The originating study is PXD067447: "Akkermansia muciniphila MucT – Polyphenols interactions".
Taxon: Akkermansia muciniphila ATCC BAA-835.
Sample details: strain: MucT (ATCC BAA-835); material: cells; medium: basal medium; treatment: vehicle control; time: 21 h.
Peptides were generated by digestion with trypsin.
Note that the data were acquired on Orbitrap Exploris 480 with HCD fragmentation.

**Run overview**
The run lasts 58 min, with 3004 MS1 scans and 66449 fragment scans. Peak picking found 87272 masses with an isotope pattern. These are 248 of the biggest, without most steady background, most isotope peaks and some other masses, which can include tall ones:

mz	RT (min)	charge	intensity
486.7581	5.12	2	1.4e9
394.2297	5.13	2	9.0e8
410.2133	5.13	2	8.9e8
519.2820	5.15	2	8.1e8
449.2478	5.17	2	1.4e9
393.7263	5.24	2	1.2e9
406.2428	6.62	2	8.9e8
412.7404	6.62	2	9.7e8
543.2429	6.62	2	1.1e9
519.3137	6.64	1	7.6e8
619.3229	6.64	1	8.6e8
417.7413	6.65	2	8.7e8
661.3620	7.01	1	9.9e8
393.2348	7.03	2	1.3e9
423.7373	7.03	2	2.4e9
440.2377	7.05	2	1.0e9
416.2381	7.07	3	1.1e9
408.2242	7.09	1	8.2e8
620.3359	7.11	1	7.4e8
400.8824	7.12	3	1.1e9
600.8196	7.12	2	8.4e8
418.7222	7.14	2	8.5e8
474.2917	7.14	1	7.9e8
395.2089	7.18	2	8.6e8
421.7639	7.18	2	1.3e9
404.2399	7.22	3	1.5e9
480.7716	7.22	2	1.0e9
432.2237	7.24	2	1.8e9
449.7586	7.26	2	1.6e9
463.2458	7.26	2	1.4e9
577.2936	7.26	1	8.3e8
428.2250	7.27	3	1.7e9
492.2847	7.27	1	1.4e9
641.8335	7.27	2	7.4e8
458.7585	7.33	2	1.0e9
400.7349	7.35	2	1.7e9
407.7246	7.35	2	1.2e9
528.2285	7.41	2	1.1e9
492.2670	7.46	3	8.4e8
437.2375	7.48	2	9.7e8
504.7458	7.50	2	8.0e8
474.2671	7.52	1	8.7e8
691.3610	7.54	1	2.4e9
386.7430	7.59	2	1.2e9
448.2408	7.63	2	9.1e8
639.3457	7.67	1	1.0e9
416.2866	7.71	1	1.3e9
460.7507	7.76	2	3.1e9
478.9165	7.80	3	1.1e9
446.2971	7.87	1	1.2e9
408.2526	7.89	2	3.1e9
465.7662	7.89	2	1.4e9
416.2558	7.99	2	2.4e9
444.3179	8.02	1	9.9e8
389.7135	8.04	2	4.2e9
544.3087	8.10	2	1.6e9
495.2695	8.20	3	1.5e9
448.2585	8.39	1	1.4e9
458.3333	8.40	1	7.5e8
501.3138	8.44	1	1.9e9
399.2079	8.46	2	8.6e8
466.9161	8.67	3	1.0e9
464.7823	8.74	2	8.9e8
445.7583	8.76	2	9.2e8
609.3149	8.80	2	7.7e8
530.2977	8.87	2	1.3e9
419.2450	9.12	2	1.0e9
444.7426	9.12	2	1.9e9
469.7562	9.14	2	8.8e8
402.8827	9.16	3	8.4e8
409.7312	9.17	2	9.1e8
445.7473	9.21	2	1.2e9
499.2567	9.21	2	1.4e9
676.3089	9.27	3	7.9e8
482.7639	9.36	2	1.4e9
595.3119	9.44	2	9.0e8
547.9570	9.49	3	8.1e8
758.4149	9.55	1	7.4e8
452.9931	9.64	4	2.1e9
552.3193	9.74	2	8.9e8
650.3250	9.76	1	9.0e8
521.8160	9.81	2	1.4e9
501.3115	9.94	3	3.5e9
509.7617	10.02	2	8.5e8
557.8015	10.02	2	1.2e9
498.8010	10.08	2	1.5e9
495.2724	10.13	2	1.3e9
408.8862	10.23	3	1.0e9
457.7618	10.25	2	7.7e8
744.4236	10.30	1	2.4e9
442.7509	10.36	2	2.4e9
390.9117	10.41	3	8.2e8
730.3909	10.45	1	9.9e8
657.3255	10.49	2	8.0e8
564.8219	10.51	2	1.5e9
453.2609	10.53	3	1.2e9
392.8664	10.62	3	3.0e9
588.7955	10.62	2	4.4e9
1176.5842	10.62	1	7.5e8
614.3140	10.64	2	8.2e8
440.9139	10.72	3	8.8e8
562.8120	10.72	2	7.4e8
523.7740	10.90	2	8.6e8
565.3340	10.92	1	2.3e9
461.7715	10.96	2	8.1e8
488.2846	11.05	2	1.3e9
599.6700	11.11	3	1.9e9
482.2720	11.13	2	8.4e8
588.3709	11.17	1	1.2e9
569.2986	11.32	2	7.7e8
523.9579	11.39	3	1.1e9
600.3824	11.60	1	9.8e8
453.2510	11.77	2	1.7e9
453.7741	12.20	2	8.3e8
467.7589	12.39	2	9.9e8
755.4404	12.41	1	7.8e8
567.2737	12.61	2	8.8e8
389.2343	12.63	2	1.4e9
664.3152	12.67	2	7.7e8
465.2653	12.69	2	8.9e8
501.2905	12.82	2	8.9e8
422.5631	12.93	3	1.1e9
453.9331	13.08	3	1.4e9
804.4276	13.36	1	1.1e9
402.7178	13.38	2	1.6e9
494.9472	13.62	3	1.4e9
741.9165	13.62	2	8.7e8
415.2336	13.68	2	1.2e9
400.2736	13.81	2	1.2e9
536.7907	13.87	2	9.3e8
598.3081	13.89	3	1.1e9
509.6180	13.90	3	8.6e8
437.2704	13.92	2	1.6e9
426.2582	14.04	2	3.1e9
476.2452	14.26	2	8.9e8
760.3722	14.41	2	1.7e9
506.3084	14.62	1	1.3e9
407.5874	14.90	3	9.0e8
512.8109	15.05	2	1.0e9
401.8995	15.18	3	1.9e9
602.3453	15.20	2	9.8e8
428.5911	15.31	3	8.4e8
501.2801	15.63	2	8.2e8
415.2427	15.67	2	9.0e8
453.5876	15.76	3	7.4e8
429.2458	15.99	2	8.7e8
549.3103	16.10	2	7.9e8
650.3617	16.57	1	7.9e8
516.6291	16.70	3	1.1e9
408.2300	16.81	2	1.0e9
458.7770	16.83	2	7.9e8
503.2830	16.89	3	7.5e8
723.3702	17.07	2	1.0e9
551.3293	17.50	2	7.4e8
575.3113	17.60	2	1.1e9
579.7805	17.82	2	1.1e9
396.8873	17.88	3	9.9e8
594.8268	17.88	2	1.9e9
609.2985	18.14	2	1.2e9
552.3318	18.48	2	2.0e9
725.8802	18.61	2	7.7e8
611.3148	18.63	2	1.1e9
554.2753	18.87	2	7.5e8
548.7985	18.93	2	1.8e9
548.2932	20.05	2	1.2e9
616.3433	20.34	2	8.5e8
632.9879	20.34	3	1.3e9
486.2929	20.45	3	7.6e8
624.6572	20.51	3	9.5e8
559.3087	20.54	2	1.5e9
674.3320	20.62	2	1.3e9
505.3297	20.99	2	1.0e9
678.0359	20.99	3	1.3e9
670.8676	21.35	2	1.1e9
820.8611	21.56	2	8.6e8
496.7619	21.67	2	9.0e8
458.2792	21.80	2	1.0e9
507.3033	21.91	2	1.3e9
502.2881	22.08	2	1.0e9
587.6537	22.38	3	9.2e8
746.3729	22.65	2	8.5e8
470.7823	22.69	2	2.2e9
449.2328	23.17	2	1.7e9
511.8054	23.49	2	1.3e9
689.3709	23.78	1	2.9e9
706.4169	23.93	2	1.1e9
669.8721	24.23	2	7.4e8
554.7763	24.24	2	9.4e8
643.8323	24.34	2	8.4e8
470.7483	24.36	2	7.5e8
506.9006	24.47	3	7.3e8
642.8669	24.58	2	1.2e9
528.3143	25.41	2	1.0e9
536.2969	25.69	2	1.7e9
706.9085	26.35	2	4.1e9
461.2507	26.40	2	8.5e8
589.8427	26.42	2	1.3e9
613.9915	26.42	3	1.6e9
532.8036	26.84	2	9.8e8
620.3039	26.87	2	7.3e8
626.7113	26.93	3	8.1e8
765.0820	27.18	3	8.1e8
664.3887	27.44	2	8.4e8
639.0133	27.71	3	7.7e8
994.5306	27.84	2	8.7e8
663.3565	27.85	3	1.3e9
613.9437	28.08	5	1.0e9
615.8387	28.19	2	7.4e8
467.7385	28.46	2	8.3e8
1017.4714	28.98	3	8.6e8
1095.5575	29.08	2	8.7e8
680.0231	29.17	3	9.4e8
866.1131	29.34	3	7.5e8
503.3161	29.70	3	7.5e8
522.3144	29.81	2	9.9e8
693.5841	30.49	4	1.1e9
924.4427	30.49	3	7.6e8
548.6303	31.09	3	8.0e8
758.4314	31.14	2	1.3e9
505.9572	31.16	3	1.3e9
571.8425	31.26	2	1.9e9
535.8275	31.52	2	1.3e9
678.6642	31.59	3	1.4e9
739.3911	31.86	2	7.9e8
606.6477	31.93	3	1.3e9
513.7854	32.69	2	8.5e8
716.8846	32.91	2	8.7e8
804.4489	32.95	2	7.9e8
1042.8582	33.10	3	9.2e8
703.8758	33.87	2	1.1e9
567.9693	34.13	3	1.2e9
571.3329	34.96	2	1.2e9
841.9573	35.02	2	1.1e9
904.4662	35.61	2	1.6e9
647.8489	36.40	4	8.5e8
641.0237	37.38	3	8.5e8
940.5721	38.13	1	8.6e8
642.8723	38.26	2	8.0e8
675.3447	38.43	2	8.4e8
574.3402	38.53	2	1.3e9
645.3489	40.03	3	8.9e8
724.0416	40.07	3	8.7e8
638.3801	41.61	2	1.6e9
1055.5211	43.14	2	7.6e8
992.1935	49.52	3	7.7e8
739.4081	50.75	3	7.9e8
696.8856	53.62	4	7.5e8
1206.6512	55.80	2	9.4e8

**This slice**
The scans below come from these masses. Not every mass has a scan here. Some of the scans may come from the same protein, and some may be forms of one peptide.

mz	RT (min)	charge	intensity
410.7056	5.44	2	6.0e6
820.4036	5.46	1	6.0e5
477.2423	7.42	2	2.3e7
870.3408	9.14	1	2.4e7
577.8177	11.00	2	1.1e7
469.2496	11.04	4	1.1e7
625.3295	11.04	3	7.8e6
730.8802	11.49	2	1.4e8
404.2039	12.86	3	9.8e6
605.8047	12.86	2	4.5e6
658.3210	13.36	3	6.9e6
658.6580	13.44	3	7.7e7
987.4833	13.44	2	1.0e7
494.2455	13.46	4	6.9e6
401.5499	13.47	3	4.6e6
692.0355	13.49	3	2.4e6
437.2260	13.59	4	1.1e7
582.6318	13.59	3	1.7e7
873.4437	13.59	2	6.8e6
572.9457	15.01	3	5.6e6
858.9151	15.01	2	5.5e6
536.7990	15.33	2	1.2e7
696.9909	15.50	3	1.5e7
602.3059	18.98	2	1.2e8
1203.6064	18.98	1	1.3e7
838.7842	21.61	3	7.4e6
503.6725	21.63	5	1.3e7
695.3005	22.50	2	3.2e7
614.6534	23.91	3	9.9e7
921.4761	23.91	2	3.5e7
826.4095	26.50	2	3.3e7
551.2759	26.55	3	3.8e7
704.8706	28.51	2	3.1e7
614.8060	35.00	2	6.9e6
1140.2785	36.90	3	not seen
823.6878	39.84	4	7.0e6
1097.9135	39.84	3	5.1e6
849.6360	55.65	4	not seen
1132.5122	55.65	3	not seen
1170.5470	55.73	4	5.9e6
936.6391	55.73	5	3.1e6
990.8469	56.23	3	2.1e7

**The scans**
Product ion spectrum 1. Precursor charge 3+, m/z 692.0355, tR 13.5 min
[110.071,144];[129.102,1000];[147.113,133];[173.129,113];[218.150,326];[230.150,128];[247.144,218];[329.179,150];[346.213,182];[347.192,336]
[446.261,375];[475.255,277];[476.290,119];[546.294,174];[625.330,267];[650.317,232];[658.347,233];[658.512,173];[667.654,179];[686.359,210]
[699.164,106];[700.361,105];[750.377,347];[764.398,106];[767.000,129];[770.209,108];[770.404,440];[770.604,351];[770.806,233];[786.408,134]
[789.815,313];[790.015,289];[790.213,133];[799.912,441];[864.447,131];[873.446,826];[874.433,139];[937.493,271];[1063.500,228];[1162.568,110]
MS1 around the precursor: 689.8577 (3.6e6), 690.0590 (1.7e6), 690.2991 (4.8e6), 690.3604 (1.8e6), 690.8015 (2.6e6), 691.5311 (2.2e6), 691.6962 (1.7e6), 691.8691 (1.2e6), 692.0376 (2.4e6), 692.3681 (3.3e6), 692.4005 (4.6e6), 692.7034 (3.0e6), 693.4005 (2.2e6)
Labelled peaks: 110.071 [imm. H], 129.102 [y1-H2O], 147.113 [y1], 173.129 [a2], 218.150 [y2], 230.150 [int TK], 247.144 [int FV], 329.179 [y3-H2O], 347.192 [y3], 476.290 [b4], 625.330 [y17+++], 650.317 [y12++], 686.359 [prec-NH3+++], 750.377 [y14++], 799.912 [y15++], 873.446 [y16++], 937.493 [y17++], 1063.500 [y10], 1162.568 [y11]
Best candidate: VTKFVTVHVTGGRTEDEAK (99%)

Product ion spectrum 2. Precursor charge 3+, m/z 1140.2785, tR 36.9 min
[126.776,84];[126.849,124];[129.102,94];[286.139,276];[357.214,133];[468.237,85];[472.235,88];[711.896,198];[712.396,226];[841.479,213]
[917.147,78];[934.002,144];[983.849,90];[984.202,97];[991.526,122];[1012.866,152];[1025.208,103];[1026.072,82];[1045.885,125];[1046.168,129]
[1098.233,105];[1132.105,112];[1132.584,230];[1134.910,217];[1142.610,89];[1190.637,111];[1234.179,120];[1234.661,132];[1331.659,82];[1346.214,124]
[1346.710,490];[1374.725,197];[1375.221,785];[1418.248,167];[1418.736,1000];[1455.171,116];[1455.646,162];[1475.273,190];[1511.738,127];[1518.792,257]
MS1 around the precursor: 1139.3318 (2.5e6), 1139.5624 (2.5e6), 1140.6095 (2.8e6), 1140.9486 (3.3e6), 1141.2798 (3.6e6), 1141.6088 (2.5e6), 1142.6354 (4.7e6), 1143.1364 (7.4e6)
Labelled peaks: 129.102 [y1-H2O], 711.896 [y12++], 712.396 [y12++ iso1], 1132.105 [y20-NH3++], 1346.214 [y24++], 1374.725 [y25++], 1418.248 [y26++]
Best candidate: LGNVSLSGPQSVTEALSEKVPGDRITAVFYRK (60%)

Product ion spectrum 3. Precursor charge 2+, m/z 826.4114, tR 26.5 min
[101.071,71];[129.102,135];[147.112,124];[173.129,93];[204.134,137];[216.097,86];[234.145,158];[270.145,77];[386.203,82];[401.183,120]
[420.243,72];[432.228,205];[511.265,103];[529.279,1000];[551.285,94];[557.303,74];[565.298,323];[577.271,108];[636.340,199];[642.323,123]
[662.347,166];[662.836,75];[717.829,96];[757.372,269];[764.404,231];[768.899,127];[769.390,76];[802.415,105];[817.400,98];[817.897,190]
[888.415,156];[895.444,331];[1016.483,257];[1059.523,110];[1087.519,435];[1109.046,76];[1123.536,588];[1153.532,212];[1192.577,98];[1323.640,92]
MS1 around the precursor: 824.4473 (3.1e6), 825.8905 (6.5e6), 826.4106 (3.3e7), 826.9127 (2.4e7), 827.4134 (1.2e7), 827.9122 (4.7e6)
Labelled peaks: 101.071 [imm. Q], 129.102 [y1-H2O], 147.112 [y1], 173.129 [a2], 204.134 [y2], 386.203 [b4], 432.228 [y4], 529.279 [y5], 577.271 [y10++], 636.340 [b6], 717.829 [y13-NH3++], 757.372 [y7], 764.404 [b7], 817.400 [prec-H2O++], 817.897 [prec-NH3++], 888.415 [y8], 895.444 [b8], 1016.483 [y9], 1123.536 [b10], 1153.532 [y10], 1323.640 [y12]
Best candidate: SLQGLHQMPMPPMGK (99%)

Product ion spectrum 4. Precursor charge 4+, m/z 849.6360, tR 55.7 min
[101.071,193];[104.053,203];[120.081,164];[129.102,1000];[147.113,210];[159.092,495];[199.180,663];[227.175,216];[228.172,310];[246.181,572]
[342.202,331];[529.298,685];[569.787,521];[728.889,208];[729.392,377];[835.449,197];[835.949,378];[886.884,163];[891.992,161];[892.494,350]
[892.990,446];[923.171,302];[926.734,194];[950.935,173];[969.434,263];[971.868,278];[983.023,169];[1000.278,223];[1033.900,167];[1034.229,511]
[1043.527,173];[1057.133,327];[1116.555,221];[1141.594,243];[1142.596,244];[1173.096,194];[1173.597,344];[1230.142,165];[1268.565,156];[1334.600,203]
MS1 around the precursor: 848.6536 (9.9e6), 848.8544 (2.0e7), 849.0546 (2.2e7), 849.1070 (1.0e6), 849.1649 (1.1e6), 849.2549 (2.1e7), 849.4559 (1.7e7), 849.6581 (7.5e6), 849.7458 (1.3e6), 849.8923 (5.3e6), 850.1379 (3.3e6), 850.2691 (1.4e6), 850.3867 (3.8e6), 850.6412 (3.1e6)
Labelled peaks: 101.071 [imm. Q], 104.053 [imm. M], 120.081 [imm. F], 199.180 [a2], 227.175 [b2], 342.202 [b3], 569.787 [y9++], 886.884 [y15++], 950.935 [y16++], 1268.565 [y21++]
Best candidate: ILDMQQMMDEFLKDSAMDDYRMDDIIGR (60%)

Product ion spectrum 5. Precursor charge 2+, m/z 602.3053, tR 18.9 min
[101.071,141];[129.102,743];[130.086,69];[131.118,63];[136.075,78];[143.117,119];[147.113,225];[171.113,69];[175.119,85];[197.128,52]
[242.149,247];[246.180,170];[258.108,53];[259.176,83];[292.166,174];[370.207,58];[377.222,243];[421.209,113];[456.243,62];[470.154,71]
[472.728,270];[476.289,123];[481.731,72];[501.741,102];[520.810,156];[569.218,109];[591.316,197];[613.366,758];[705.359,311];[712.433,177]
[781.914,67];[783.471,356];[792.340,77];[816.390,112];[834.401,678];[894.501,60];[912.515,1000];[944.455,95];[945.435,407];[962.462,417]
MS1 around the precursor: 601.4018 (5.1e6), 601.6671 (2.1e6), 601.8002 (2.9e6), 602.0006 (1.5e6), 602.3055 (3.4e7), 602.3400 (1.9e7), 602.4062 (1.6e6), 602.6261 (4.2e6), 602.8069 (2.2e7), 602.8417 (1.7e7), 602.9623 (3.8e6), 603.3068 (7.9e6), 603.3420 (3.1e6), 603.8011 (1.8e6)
Labelled peaks: 101.071 [a2], 129.102 [y1-H2O], 130.086 [y1-NH3], 143.117 [int GL-CO], 147.113 [y1], 171.113 [int GL], 242.149 [b3], 246.180 [y2], 258.108 [int QE], 370.207 [b4], 377.222 [y3], 472.728 [y8-H2O++], 476.289 [y4], 481.731 [y8++], 591.316 [y5], 705.359 [y6], 816.390 [y7-H2O], 834.401 [y7], 944.455 [y8-H2O], 945.435 [y8-NH3], 962.462 [y8]
Best candidate: AGLQENDVMVK (99%)
Probably co-isolated: YKEAVPVLER (2+, m/z 602.34): 175.119 [y1], 292.166 [b2], 421.209 [b3], 613.366 [y5], 712.433 [y6], 783.471 [y7], 912.515 [y8]

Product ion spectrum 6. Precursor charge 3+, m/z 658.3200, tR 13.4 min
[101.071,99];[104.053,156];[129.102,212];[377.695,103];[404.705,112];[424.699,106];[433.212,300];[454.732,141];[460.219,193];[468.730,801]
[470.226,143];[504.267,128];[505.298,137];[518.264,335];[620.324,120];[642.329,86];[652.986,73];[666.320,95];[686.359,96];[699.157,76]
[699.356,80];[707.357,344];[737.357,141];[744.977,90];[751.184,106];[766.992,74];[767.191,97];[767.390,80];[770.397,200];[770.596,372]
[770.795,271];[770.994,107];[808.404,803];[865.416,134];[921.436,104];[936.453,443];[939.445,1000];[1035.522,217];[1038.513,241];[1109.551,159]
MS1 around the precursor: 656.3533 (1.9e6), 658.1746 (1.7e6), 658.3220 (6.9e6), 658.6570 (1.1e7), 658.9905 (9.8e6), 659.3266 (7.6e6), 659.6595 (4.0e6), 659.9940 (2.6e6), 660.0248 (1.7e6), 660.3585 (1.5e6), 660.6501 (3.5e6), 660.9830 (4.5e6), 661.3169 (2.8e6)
Labelled peaks: no assignments
Best candidate: no confident match

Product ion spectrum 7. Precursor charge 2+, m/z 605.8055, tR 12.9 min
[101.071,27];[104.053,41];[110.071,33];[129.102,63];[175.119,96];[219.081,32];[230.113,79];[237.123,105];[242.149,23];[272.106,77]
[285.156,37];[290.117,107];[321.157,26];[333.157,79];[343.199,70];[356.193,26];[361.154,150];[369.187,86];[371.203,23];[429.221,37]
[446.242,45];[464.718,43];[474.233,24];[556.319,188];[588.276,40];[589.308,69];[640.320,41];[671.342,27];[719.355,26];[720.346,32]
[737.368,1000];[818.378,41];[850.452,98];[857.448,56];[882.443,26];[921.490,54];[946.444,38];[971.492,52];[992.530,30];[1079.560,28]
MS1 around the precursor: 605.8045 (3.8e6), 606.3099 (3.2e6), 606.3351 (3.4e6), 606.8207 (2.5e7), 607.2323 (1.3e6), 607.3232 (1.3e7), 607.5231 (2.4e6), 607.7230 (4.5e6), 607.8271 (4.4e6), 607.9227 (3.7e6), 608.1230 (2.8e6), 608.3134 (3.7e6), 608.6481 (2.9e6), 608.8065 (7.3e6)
Labelled peaks: 104.053 [imm. M], 110.071 [imm. H], 175.119 [y1], 219.081 [b2], 230.113 [int SAA], 272.106 [b3-H2O], 290.117 [b3], 333.157 [a4], 343.199 [int SAAL], 361.154 [b4], 369.187 [y7++], 446.242 [a5], 474.233 [b5], 640.320 [y6], 719.355 [y7-H2O], 720.346 [y7-NH3], 737.368 [y7], 850.452 [y8], 921.490 [y9], 992.530 [y10], 1079.560 [y11]
Best candidate: MSAALPSGSPHR (99%)

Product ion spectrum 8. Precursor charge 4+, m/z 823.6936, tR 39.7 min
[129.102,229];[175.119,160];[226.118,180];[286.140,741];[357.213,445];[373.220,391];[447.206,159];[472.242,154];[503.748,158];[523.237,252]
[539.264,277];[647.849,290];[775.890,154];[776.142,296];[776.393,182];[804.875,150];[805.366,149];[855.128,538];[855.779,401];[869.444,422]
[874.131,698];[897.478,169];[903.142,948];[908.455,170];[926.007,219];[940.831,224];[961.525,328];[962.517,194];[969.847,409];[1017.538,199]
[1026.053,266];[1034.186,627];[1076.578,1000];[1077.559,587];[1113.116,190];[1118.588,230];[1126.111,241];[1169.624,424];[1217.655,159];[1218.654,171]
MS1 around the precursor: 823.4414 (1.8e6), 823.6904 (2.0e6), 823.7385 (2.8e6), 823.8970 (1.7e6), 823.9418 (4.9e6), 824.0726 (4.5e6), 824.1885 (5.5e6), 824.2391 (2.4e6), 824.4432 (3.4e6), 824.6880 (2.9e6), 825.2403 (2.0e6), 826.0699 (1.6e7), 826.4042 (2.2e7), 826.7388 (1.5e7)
Labelled peaks: 175.119 [y1], 226.118 [int PQ], 286.140 [b3], 357.213 [int EKV], 472.242 [b5], 647.849 [y11++], 855.128 [y23+++], 874.131 [y24+++], 903.142 [y25+++], 926.007 [y16++], 940.831 [y26+++], 961.525 [y17++], 969.847 [y27+++], 1017.538 [y18-NH3++], 1026.053 [y18++], 1076.578 [b22++], 1126.111 [y20++], 1169.624 [y21++]
Best candidate: LGDVSLSGPQSVTEALSEKVPGDRITAVFYR (90%)

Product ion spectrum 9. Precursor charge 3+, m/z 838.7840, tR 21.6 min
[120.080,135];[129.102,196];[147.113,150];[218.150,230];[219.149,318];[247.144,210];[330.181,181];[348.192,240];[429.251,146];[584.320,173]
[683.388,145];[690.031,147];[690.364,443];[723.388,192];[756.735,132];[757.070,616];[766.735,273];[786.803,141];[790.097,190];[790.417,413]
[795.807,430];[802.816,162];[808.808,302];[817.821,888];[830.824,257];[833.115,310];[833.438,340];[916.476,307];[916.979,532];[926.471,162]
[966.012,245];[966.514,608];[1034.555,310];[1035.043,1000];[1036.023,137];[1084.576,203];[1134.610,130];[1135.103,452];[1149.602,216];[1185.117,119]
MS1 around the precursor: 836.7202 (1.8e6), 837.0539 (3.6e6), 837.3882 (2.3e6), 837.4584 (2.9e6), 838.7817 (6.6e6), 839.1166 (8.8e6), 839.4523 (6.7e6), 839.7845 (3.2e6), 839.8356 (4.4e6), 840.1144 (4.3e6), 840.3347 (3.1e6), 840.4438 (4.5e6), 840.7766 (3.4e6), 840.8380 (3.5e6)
Labelled peaks: 120.080 [imm. F], 129.102 [y1-H2O], 147.113 [y1], 218.150 [y2], 219.149 [a2], 247.144 [b2], 330.181 [b3-H2O], 348.192 [b3], 429.251 [b4-H2O], 584.320 [b5], 683.388 [b6], 756.735 [y22+++], 833.115 [prec-NH3+++], 916.476 [y18++], 916.979 [y18++ iso1], 966.012 [y19++], 1134.610 [y22++]
Best candidate: FVTVHVTGGRTEDEAKKAAEAVAK (90%)

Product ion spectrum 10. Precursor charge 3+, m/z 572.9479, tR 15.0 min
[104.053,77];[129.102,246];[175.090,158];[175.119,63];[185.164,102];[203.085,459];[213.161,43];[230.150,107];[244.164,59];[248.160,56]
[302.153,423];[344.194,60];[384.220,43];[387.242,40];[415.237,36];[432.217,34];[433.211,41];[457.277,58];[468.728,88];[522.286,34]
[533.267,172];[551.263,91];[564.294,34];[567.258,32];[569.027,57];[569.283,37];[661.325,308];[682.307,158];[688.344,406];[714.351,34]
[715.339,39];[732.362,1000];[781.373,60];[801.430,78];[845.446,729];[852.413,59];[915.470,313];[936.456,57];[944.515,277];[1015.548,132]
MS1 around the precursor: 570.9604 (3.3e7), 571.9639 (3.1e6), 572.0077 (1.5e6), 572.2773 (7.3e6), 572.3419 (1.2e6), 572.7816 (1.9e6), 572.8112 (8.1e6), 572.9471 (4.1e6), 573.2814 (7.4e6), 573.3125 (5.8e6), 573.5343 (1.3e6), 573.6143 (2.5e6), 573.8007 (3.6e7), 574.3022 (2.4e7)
Labelled peaks: 104.053 [imm. M], 129.102 [y1-H2O], 230.150 [y2-H2O], 248.160 [y2], 432.217 [y4-H2O], 433.211 [b8++], 468.728 [b9++], 533.267 [y5-H2O], 551.263 [y5], 567.258 [b5], 682.307 [y6], 781.373 [y7], 852.413 [y8], 936.456 [b9]
Best candidate: DKGHEVAQAVMTSDTK (90%)
Probably co-isolated: MAVIAQTQER (2+, m/z 573.80): 175.119 [y1], 203.085 [b2], 302.153 [b3], 415.237 [b4], 661.325 [y5], 732.362 [y6], 845.446 [y7], 944.515 [y8], 1015.548 [y9]

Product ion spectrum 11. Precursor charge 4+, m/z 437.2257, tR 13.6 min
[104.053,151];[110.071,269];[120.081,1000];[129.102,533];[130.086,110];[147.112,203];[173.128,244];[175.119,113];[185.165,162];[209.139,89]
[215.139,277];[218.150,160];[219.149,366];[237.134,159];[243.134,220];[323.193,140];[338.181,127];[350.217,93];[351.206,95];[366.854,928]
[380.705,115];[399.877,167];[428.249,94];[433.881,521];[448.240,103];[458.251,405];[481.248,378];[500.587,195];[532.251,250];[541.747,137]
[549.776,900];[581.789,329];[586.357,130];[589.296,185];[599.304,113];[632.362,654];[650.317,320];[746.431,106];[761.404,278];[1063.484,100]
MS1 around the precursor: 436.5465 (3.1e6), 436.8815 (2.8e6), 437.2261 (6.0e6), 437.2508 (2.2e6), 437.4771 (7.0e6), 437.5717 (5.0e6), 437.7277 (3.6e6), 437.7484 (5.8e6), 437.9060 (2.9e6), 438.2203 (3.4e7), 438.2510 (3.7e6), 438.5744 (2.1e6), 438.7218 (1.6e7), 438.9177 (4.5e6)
Against scan 1, this peptide measures about 328.21 Da lighter. Shared peaks include scan 1's y1, y2 and y12++.
Labelled peaks: 110.071 [imm. H], 120.081 [imm. F], 129.102 [y1-H2O], 130.086 [y1-NH3], 147.112 [y1], 218.150 [y2], 219.149 [a2], 338.181 [int TVH], 433.881 [y12+++], 500.587 [y14+++], 532.251 [y10++], 581.789 [y11++], 650.317 [y12++]
Best candidate: FVTVHVTGGRTEDEAK (90%)

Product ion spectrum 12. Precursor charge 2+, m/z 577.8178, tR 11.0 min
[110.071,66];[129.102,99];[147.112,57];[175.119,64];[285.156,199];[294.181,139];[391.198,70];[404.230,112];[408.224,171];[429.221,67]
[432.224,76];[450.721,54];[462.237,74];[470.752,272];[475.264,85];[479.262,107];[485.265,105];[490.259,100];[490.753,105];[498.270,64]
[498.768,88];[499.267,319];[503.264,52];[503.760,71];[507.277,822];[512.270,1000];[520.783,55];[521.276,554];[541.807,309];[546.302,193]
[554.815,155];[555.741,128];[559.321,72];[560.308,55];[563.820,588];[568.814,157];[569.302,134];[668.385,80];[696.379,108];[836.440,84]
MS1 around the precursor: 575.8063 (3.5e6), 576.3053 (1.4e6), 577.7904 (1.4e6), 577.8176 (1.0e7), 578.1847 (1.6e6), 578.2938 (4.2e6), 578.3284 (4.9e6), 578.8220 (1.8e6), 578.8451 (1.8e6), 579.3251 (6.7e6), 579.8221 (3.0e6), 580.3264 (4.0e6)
Labelled peaks: 129.102 [y1-H2O], 147.112 [y1], 294.181 [y2], 391.198 [b3], 408.224 [y3], 568.814 [prec-H2O++], 569.302 [prec-NH3++]
Best candidate: FKDIDKNFK (40%)

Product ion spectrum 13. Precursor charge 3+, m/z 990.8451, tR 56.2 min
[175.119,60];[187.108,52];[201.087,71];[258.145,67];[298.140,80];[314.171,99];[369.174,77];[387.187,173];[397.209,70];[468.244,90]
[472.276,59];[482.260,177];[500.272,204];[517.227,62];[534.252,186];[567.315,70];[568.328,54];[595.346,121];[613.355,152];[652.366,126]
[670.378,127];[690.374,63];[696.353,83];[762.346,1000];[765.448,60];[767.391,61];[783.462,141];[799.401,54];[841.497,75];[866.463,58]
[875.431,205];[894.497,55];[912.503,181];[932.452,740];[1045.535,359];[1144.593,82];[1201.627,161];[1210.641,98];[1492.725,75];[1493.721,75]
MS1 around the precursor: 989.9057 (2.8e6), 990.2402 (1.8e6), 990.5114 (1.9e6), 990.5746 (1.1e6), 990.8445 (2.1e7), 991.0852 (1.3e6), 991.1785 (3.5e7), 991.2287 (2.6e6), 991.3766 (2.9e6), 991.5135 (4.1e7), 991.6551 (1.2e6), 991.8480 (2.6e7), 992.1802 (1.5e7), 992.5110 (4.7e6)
Labelled peaks: 175.119 [y1], 187.108 [b2], 201.087 [int AE], 258.145 [b3], 298.140 [int EPA], 314.171 [int AEL], 369.174 [b4-H2O], 387.187 [b4], 397.209 [int GLEP], 468.244 [int PAEVA], 472.276 [a5], 482.260 [b5-H2O], 500.272 [b5], 517.227 [y4-NH3], 534.252 [y4], 567.315 [int PAEVAV], 595.346 [b6-H2O], 613.355 [b6], 652.366 [b7-H2O], 670.378 [b7], 762.346 [y6], 765.448 [b8-H2O], 783.462 [b8], 875.431 [y7], 894.497 [b9-H2O], 912.503 [b9], 932.452 [y8], 1045.535 [y9], 1201.627 [y11], 1492.725 [y14], 1493.721 [y14 iso1]
Best candidate: SVAELLGLEPAEVAVCSTGVIGLPMPMMR (99%)

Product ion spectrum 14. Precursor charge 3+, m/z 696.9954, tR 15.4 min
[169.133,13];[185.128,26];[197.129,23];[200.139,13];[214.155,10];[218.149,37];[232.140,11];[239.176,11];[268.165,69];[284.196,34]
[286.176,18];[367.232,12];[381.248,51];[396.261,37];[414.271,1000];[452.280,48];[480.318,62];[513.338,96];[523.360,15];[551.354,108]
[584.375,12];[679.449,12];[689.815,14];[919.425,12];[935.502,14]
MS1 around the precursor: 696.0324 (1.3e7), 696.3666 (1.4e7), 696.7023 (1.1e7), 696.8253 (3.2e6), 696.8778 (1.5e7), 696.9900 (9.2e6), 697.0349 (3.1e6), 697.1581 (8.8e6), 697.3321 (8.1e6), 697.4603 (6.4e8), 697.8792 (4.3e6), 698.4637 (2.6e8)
Labelled peaks: no assignments
Best candidate: none found

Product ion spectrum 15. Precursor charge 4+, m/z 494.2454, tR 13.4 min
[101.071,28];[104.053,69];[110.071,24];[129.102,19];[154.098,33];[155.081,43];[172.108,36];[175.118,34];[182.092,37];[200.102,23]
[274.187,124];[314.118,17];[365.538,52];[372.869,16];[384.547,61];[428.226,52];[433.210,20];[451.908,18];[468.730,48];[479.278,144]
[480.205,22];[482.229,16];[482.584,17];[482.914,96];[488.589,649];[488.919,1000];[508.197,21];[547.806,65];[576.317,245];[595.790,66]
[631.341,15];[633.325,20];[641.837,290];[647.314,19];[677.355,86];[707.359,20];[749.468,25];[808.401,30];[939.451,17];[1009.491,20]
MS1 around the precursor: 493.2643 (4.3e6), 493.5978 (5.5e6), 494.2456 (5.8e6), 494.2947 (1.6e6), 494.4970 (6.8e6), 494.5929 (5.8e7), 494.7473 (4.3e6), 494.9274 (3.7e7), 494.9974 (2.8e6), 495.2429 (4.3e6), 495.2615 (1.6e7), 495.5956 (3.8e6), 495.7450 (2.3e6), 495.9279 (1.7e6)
Against scan 10, the neutral mass is about 257.13 Da heavier. The peaks in common include scan 10's b8++ and b9++. Moved by the same mass: scan 10's y5 to 808.401 (y7 here), y6 to 939.451 (y8 here).
Labelled peaks: 101.071 [imm. Q], 104.053 [imm. M], 110.071 [imm. H], 129.102 [y1-H2O], 433.210 [b8++], 468.730 [b9++], 707.359 [y6], 808.401 [y7], 939.451 [y8]
Best candidate: DKGHEVAQAVMTSDTKEK (90%)

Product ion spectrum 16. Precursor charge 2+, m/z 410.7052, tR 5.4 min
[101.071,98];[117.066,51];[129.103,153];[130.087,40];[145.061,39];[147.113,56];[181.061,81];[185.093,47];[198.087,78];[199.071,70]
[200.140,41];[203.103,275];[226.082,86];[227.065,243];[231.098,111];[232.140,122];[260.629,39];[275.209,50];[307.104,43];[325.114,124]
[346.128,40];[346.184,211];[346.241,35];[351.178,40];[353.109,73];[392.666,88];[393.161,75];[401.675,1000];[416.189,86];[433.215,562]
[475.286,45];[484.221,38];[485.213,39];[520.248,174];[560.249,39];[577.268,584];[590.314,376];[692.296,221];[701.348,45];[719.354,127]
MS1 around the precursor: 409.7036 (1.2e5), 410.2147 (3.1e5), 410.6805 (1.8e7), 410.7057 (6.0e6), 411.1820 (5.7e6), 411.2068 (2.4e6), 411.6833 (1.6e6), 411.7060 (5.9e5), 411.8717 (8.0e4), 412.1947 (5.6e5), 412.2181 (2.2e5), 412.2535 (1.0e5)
Labelled peaks: 129.103 [y1-H2O], 130.087 [y1-NH3], 147.113 [y1], 203.103 [a2], 231.098 [b2], 275.209 [y2], 346.128 [b3], 346.241 [y3], 351.178 [y6-H2O++], 475.286 [y4], 590.314 [y5], 701.348 [y6-H2O], 719.354 [y6]
Best candidate: TEDEAKK (99%)
Probably co-isolated: QDGSSNGR (2+, m/z 410.68): 232.140 [y2], 346.184 [y3], 433.215 [y4], 520.248 [y5], 577.268 [y6], 692.296 [y7]

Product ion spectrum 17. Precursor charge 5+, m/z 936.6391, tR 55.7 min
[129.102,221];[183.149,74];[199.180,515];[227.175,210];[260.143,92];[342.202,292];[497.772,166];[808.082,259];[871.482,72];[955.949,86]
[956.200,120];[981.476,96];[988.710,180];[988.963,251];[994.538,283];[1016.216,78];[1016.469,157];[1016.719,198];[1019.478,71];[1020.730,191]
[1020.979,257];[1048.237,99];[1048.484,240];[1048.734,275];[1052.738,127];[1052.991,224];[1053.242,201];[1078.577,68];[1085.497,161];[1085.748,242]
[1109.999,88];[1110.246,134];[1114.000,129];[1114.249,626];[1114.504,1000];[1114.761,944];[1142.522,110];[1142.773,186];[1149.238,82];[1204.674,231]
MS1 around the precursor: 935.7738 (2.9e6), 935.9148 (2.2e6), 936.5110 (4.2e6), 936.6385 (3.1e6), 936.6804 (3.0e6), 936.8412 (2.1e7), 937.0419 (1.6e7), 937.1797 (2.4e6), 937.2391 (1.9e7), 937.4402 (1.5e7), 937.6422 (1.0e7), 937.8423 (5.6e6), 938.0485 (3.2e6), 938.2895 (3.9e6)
Labelled peaks: 199.180 [a2], 227.175 [b2], 342.202 [b3], 808.082 [y21+++], 871.482 [y16++], 1019.478 [y27+++]
Best candidate: ILDMQQMMDEFLKDSAMDDYRMDDIIGRMNLTPGAAQMLR (60%)

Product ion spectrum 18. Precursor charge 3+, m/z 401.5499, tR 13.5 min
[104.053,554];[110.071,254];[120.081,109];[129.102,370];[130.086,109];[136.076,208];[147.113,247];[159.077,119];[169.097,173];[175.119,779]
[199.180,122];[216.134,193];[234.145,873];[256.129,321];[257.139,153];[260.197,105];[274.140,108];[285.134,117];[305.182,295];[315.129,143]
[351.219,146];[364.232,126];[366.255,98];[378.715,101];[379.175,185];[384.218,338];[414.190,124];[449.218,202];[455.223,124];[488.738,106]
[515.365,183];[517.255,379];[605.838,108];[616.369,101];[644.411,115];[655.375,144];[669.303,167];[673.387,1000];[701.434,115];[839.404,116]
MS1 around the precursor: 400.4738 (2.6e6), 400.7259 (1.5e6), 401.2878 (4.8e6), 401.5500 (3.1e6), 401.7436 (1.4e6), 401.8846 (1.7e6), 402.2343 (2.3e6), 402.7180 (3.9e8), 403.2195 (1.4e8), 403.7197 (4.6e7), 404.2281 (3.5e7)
Labelled peaks: 110.071 [imm. H], 129.102 [y1-H2O], 130.086 [y1-NH3], 136.076 [imm. Y], 147.113 [y1], 199.180 [a2], 364.232 [b3], 449.218 [y4], 488.738 [y9++], 669.303 [y6], 839.404 [y8]
Best candidate: IIHAVGYC[Propionamide]GAK (70%)

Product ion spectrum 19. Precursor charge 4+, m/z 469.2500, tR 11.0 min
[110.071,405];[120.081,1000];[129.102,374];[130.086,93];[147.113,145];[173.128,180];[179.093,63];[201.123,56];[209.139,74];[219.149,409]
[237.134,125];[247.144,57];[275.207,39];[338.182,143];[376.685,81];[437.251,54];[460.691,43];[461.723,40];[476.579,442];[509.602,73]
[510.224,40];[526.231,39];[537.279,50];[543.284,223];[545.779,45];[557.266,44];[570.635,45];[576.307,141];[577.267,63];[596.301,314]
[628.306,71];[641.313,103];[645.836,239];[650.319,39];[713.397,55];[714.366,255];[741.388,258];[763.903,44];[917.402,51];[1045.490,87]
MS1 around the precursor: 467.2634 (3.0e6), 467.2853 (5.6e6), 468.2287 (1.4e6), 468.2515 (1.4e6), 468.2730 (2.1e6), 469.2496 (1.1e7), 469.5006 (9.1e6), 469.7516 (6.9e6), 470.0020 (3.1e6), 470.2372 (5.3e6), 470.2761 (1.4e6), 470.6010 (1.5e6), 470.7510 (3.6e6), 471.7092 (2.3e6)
Compared with scan 11, the neutral mass is about 128.10 Da heavier. Shared peaks include that scan's y1. Moved by the same mass, divided by the ion's charge: that scan's y10++ to 596.301 (y11++ here), y11++ to 645.836 (y12++ here), y12++ to 714.366 (y13++ here), y12+++ to 476.579 (y13+++ here), y14+++ to 543.284 (y15+++ here).
Labelled peaks: 110.071 [imm. H], 120.081 [imm. F], 129.102 [y1-H2O], 130.086 [y1-NH3], 147.113 [y1], 173.128 [int VT-CO], 201.123 [int VT], 209.139 [int VH-CO], 219.149 [a2], 237.134 [int VH], 247.144 [b2], 275.207 [y2], 338.182 [int TVH], 437.251 [int VTVH], 476.579 [y13+++], 509.602 [y14+++], 543.284 [y15+++], 545.779 [y10++], 576.307 [y16+++], 596.301 [y11++], 645.836 [y12++], 714.366 [y13++], 763.903 [y14++]
Best candidate: FVTVHVTGGRTEDEAKK (99%)

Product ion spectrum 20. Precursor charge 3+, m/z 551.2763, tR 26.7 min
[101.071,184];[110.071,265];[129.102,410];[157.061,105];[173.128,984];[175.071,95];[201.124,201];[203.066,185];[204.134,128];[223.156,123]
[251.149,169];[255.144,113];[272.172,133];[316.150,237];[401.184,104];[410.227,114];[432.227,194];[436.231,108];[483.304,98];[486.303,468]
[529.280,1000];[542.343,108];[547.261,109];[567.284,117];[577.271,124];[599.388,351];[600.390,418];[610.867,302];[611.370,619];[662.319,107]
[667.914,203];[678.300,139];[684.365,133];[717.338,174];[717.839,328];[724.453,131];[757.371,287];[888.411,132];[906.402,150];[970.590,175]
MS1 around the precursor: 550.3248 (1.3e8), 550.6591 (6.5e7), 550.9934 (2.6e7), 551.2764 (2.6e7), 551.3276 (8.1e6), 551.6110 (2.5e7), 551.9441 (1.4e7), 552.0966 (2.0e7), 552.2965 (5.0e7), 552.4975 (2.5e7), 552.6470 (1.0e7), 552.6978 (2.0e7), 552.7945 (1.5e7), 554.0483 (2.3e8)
The same neutral mass as scan 3, in a different charge state and at about the same time. The peaks in common include scan 3's y2, y4, y5, y7, y8 and y10++.
Labelled peaks: 101.071 [imm. Q], 110.071 [imm. H], 129.102 [y1-H2O], 173.128 [a2], 201.124 [b2], 204.134 [y2], 432.227 [y4], 436.231 [int QGLH], 529.280 [y5], 577.271 [y10++], 662.319 [y12++], 717.839 [y13-NH3++], 757.371 [y7], 888.411 [y8]
Best candidate: SLQGLHQMPMPPMGK (99%)

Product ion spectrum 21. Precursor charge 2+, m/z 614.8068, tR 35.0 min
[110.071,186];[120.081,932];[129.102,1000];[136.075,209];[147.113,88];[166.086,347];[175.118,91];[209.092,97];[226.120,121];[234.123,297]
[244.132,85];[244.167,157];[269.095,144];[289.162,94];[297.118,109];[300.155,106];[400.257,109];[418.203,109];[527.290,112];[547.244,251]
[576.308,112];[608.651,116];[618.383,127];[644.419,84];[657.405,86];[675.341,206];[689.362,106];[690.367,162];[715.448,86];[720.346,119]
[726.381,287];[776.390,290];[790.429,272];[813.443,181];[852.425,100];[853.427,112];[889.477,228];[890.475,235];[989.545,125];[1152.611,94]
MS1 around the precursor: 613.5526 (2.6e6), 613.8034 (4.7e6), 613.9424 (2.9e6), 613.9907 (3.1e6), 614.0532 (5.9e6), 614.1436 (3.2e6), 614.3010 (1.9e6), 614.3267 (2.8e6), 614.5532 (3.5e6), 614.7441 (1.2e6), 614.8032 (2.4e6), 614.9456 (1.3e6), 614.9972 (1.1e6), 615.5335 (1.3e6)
Labelled peaks: 120.081 [imm. F], 166.086 [y1], 269.095 [y2], 813.443 [b7]
Best candidate: LKNIETNFCF (90%)
Probably co-isolated: NFKAEVYVLTKEEGGR (3+, m/z 613.99): 175.118 [y1], 289.162 [y3], 418.203 [y4], 547.244 [y5], 675.341 [y6], 689.362 [b6], 776.390 [y7], 852.425 [b7], 889.477 [y8]

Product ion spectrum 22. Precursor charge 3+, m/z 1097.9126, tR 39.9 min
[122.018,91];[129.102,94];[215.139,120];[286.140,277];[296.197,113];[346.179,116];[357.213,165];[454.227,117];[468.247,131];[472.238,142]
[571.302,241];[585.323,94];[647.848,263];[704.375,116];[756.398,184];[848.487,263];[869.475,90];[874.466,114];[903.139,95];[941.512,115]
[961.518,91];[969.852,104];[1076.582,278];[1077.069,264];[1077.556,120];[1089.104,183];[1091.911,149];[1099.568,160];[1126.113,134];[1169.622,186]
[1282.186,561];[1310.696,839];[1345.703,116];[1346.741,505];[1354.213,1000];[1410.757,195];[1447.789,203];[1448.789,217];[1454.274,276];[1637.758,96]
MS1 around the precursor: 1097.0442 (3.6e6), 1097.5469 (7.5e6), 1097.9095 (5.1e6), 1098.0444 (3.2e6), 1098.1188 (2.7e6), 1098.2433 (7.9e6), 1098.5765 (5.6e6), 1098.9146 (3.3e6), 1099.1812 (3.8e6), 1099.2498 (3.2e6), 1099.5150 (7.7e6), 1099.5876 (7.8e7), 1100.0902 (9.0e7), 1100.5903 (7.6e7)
Same neutral mass as scan 8, at another charge and at about the same time. The peaks in common include scan 8's b3, b5, y11++, y17++, y20++ and y21++.
Labelled peaks: 215.139 [int IT], 286.140 [b3], 357.213 [int EKV], 454.227 [b5-H2O], 472.238 [b5], 585.323 [b6], 647.848 [y11++], 756.398 [y6], 869.475 [y7], 961.518 [y17++], 1076.582 [y19++], 1091.911 [prec-H2O+++], 1126.113 [y20++], 1169.622 [y21++], 1282.186 [y23++], 1310.696 [y24++], 1345.703 [b27-H2O++], 1354.213 [y25++], 1410.757 [y26++], 1454.274 [y27++]
Best candidate: LGDVSLSGPQSVTEALSEKVPGDRITAVFYR (90%)

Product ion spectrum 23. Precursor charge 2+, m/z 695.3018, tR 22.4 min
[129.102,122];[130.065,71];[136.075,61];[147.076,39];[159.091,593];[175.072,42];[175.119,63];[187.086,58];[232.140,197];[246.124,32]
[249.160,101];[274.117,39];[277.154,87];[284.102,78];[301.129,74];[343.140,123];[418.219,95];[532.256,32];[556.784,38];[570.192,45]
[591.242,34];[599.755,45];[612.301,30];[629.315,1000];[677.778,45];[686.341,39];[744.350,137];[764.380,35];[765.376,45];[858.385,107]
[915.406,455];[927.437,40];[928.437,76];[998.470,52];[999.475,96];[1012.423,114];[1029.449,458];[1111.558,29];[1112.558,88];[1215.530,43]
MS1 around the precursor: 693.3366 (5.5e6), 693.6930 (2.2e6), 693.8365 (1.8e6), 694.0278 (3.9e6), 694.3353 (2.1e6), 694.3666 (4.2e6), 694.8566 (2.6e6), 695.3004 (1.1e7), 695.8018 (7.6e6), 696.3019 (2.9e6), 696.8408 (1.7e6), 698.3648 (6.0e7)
Labelled peaks: 147.076 [a2], 159.091 [imm. W], 175.072 [b2], 175.119 [y1], 232.140 [y2], 246.124 [int SW-CO], 274.117 [int SW], 301.129 [int WN], 343.140 [b3-H2O], 418.219 [y3], 599.755 [y10-NH3++], 629.315 [y5], 858.385 [y7], 915.406 [y8], 1012.423 [y9-NH3], 1029.449 [y9], 1215.530 [y10]
Best candidate: SSWNGNDPNWGR (99%)

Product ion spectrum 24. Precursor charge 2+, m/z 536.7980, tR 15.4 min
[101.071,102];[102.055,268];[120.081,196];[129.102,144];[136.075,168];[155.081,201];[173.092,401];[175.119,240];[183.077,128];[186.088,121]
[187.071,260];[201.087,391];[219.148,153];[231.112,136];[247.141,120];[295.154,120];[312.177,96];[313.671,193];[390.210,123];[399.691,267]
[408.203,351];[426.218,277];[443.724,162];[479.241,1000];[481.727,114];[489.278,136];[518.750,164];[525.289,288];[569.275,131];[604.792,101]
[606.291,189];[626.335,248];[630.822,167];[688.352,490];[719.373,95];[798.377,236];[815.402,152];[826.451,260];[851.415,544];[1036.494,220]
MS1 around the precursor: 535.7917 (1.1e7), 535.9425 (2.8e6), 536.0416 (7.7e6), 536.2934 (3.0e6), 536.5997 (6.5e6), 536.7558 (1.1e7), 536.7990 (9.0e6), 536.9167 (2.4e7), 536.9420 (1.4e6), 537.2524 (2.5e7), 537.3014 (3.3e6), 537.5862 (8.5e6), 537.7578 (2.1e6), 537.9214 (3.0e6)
Labelled peaks: 120.081 [imm. F], 175.119 [y1], 219.148 [a2], 247.141 [b2], 313.671 [y6++], 390.210 [y4], 489.278 [y5], 626.335 [y6], 826.451 [y8]
Best candidate: FVTVHVTGGR (99%)
Probably co-isolated: EAAEATGQYYVNHR (3+, m/z 536.92): 201.087 [b2], 312.177 [y2], 426.218 [y3], 525.289 [y4], 688.352 [y5], 851.415 [y6], 1036.494 [y8]

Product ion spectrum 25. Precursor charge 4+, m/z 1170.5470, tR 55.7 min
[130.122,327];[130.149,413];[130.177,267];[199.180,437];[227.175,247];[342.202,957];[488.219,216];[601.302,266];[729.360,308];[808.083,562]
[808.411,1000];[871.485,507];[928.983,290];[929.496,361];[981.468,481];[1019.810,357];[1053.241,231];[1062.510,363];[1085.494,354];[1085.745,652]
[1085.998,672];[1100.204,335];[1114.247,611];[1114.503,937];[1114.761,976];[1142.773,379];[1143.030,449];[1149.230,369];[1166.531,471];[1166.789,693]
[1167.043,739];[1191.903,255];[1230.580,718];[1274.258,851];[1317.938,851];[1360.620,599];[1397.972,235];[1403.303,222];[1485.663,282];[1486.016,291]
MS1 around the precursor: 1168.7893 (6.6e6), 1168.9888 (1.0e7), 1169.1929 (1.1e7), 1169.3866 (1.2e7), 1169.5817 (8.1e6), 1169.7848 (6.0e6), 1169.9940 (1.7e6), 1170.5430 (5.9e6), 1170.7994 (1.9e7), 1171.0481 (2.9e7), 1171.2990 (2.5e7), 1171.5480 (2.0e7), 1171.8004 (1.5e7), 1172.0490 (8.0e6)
Labelled peaks: 199.180 [a2], 227.175 [b2], 342.202 [b3], 601.302 [b5], 729.360 [b6], 808.083 [y21+++], 808.411 [y21+++ iso1], 871.485 [y16++], 1191.903 [y31+++]
Best candidate: ILDMQQMMDEFLKDSAMDDYRMDDIIGRMNLTPGAAQMLR (60%)

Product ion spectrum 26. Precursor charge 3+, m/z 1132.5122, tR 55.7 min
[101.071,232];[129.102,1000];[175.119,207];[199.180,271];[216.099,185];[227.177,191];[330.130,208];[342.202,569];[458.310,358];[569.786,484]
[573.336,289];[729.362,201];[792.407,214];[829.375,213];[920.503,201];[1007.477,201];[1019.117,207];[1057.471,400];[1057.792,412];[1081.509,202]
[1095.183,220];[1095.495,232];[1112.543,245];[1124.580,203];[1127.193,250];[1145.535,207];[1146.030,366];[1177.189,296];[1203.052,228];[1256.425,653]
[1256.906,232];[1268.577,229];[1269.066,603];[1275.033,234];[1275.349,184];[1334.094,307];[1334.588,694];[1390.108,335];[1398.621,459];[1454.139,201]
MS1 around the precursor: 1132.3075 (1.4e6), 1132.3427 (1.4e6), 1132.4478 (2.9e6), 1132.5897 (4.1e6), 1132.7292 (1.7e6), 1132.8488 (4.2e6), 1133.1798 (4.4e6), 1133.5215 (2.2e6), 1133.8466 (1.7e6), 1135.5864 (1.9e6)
Labelled peaks: 101.071 [imm. Q], 175.119 [y1], 199.180 [a2], 227.177 [b2], 342.202 [b3], 458.310 [y4], 569.786 [y9++], 573.336 [y5], 729.362 [b6], 829.375 [y14++], 1007.477 [y17++], 1145.535 [y19++], 1146.030 [y19++ iso1], 1203.052 [y20++], 1268.577 [y21++], 1334.094 [y22++], 1334.588 [y22++ iso1]
Best candidate: ILDMQQMMDEFLKDSAMDDYRMDDIIGR (90%)

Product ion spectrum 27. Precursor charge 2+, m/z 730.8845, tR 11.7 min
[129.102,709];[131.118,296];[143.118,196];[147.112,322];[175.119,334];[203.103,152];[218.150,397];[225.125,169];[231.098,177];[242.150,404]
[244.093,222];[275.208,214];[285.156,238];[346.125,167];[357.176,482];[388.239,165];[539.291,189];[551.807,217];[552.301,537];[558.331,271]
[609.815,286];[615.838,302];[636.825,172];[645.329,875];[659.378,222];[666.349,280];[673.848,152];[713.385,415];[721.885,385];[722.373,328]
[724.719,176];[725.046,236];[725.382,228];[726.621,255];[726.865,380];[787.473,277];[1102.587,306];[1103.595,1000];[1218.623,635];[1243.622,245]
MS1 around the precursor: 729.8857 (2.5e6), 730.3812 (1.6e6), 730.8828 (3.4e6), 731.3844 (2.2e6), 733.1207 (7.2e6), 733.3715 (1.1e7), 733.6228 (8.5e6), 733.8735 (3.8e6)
Relative to scan 16, this peptide measures about 640.36 Da heavier. Recurring here: scan 16's b2, b3 and y1.
Labelled peaks: 129.102 [y1-H2O], 147.112 [y1], 203.103 [a2], 218.150 [y2], 231.098 [b2], 242.150 [int AVA], 346.125 [b3], 558.331 [y11++], 615.838 [y12++], 659.378 [y7], 721.885 [prec-H2O++], 722.373 [prec-NH3++], 787.473 [y8], 1243.622 [b12]
Best candidate: TEDEAKKAAEAVAK (90%)

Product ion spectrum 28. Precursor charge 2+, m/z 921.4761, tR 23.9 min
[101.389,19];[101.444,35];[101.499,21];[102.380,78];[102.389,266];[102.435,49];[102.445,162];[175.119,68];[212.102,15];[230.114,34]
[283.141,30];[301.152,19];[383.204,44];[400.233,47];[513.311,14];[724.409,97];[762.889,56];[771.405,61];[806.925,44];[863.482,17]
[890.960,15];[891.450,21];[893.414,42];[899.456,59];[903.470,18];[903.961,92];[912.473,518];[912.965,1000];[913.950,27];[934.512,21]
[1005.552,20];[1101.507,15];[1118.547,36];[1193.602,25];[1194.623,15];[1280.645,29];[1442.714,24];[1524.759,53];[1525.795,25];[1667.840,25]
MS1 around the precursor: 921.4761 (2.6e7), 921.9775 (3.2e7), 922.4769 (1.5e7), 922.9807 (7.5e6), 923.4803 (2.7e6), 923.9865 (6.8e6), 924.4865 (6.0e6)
Labelled peaks: 175.119 [y1], 212.102 [b2-H2O], 230.114 [b2], 283.141 [b3-H2O], 301.152 [b3], 383.204 [y3-NH3], 400.233 [y3], 513.311 [y4], 724.409 [y6], 762.889 [y14-NH3++], 771.405 [y14++], 806.925 [y15++], 863.482 [y7-NH3], 912.473 [prec-H2O++], 912.965 [prec-NH3++], 934.512 [y8-NH3], 1005.552 [y9-NH3], 1101.507 [b11-NH3], 1118.547 [b11], 1280.645 [y12-NH3], 1442.714 [b14], 1524.759 [y14-NH3], 1667.840 [b16]
Best candidate: QTAPFSGMAARPNLPQR (90%)

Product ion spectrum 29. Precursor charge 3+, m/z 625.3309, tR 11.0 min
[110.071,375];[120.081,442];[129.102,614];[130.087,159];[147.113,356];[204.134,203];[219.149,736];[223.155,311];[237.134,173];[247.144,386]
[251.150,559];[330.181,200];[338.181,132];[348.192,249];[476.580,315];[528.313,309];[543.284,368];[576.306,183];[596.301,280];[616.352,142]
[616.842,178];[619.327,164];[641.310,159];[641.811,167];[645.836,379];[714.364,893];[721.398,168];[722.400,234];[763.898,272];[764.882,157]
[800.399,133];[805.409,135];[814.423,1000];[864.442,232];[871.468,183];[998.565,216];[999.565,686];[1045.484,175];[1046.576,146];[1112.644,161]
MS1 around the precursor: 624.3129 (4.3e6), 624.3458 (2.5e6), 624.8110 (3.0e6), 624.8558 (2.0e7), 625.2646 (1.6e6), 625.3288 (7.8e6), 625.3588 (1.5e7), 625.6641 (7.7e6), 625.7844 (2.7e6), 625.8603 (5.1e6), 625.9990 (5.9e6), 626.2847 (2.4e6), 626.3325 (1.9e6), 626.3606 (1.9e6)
Same neutral mass as scan 19, at another charge and at about the same time. Recurring here: that scan's b2, y1, y11++, y12++, y13++, y14++, y15+++ and y16+++.
Labelled peaks: 110.071 [imm. H], 120.081 [imm. F], 129.102 [y1-H2O], 130.087 [y1-NH3], 147.113 [y1], 219.149 [a2], 237.134 [int VH], 247.144 [b2], 330.181 [b3-H2O], 338.181 [int TVH], 348.192 [b3], 543.284 [y15+++], 576.306 [y16+++], 596.301 [y11++], 619.327 [prec-H2O+++], 645.836 [y12++], 714.364 [y13++], 763.898 [y14++], 800.399 [b15++], 814.423 [y15++], 864.442 [b16++]
Best candidate: FVTVHVTGGRTEDEAKK (99%)

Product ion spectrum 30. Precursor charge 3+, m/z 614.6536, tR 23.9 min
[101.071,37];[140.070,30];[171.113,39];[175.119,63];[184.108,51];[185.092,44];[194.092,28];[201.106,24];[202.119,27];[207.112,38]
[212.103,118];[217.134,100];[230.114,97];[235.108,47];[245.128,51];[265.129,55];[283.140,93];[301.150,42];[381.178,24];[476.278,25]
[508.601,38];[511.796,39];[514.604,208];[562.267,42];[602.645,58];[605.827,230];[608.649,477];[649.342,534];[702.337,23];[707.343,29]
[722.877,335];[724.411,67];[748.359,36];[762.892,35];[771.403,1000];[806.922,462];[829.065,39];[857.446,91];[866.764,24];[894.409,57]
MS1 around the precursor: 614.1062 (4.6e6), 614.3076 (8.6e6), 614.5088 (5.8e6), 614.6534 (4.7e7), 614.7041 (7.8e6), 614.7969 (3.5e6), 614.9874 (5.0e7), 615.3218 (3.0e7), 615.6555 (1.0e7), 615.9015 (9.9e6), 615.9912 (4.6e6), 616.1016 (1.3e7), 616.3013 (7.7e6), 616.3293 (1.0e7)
The same neutral mass as scan 28, at another charge and at about the same time. Recurring here: that scan's b2, b3, y1, y6, y14++ and y15++.
Labelled peaks: 101.071 [a1], 175.119 [y1], 202.119 [a2], 207.112 [int FS-CO], 212.103 [b2-H2O], 217.134 [int PF-CO], 230.114 [b2], 235.108 [int FS], 245.128 [int PF], 283.140 [b3-H2O], 301.150 [b3], 381.178 [b4-NH3], 476.278 [y8++], 511.796 [y9++], 514.604 [y14+++], 605.827 [y11++], 608.649 [prec-H2O+++], 649.342 [y12++], 722.877 [y13++], 724.411 [y6], 762.892 [y14-NH3++], 771.403 [y14++], 806.922 [y15++], 857.446 [y16++]
Best candidate: QTAPFSGMAARPNLPQR (99%)

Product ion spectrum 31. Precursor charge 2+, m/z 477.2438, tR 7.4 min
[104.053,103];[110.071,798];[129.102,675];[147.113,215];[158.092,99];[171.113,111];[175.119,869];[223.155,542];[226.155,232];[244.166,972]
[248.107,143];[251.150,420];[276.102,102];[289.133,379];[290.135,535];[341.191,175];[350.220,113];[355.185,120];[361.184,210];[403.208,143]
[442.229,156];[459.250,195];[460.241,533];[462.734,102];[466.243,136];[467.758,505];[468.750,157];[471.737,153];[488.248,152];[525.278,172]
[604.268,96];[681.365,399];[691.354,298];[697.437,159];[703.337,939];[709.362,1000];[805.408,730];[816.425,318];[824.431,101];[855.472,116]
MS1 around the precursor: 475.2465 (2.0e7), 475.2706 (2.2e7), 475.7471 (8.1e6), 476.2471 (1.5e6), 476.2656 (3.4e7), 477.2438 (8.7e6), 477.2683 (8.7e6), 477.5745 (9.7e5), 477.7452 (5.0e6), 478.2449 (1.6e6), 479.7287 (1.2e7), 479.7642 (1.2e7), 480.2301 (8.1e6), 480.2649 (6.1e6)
Labelled peaks: 110.071 [imm. H], 158.092 [y1-NH3], 175.119 [y1], 223.155 [a2], 251.150 [b2], 350.220 [b3], 361.184 [y3], 604.268 [y5], 703.337 [y6], 816.425 [y7]
Best candidate: HIVQDGER (99%)

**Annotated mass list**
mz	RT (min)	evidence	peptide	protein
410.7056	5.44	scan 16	TEDEAKK	argJ
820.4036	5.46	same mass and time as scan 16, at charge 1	TEDEAKK	argJ
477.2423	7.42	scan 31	HIVQDGER	argJ
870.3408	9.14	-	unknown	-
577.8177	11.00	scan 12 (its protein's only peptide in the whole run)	FKDIDKNFK (only a guess)	Helicase Cas3 (A0A6N2UK79), if the peptide is right (rests on one peptide)
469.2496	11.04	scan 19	FVTVHVTGGRTEDEAKK	argJ
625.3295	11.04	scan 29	FVTVHVTGGRTEDEAKK	argJ
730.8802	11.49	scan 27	TEDEAKKAAEAVAK	argJ
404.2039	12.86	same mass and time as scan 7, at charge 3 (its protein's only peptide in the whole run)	MSAALPSGSPHR	Glycosyl transferase group 1 (B2UPL9) (rests on one peptide)
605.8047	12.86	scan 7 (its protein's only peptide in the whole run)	MSAALPSGSPHR	Glycosyl transferase group 1 (B2UPL9) (rests on one peptide)
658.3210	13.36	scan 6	unknown	-
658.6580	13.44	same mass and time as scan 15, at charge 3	DKGHEVAQAVMTSDTKEK	argJ
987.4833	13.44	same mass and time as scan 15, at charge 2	DKGHEVAQAVMTSDTKEK	argJ
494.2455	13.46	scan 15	DKGHEVAQAVMTSDTKEK	argJ
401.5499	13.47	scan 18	IIHAVGYC[Propionamide]GAK (uncertain)	argJ, if the peptide is right
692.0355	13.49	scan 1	VTKFVTVHVTGGRTEDEAK	argJ
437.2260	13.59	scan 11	FVTVHVTGGRTEDEAK	argJ
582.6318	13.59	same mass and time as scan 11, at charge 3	FVTVHVTGGRTEDEAK	argJ
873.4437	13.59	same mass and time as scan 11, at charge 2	FVTVHVTGGRTEDEAK	argJ
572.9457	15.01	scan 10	DKGHEVAQAVMTSDTK	argJ
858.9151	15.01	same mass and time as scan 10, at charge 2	DKGHEVAQAVMTSDTK	argJ
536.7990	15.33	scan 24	FVTVHVTGGR	argJ
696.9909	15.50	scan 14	unknown	-
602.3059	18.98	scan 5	AGLQENDVMVK	PDZ/DHR/GLGF domain protein (B2UN50)
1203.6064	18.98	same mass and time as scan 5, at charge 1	AGLQENDVMVK	PDZ/DHR/GLGF domain protein (B2UN50)
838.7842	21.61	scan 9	FVTVHVTGGRTEDEAKKAAEAVAK	argJ
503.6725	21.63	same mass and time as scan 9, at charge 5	FVTVHVTGGRTEDEAKKAAEAVAK	argJ
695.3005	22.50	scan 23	SSWNGNDPNWGR	argJ
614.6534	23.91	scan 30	QTAPFSGMAARPNLPQR	PDZ/DHR/GLGF domain protein (B2UN50)
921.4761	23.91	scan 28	QTAPFSGMAARPNLPQR	PDZ/DHR/GLGF domain protein (B2UN50)
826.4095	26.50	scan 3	SLQGLHQMPMPPMGK	PDZ/DHR/GLGF domain protein (B2UN50)
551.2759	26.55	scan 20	SLQGLHQMPMPPMGK	PDZ/DHR/GLGF domain protein (B2UN50)
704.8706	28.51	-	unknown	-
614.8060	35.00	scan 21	LKNIETNFCF	PDZ/DHR/GLGF domain protein (B2UN50)
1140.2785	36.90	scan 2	LGNVSLSGPQSVTEALSEKVPGDRITAVFYRK (uncertain)	a variant or close relative of PDZ/DHR/GLGF domain protein (B2UN50), if the peptide is right
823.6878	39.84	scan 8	LGDVSLSGPQSVTEALSEKVPGDRITAVFYR	PDZ/DHR/GLGF domain protein (B2UN50)
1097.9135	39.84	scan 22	LGDVSLSGPQSVTEALSEKVPGDRITAVFYR	PDZ/DHR/GLGF domain protein (B2UN50)
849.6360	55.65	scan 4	ILDMQQMMDEFLKDSAMDDYRMDDIIGR (uncertain)	PDZ/DHR/GLGF domain protein (B2UN50), if the peptide is right
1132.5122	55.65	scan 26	ILDMQQMMDEFLKDSAMDDYRMDDIIGR	PDZ/DHR/GLGF domain protein (B2UN50)
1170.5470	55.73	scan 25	ILDMQQMMDEFLKDSAMDDYRMDDIIGRMNLTPGAAQMLR (uncertain)	PDZ/DHR/GLGF domain protein (B2UN50), if the peptide is right
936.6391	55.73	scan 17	ILDMQQMMDEFLKDSAMDDYRMDDIIGRMNLTPGAAQMLR (uncertain)	PDZ/DHR/GLGF domain protein (B2UN50), if the peptide is right
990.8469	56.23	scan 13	SVAELLGLEPAEVAVCSTGVIGLPMPMMR	argJ

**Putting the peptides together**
- Scans 1, 9, 10, 11, 13, 15, 16, 19, 23, 24, 27, 29 and 31: 12 peptides of Arginine biosynthesis bifunctional protein ArgJ (argJ, B2UKZ7). These scans cover residues 103-131, 146-163, 272-306 and 312-323 of its 417 residues. Scan 18 may belong here too.
- Scans 3, 5, 8, 20, 21, 22, 26, 28 and 30: 6 peptides of PDZ/DHR/GLGF domain protein (Amuc_1844, B2UN50). These scans cover residues 93-134, 175-219, 232-246 and 310-319 of its 319 residues. Scans 2, 4, 17 and 25 may belong here too.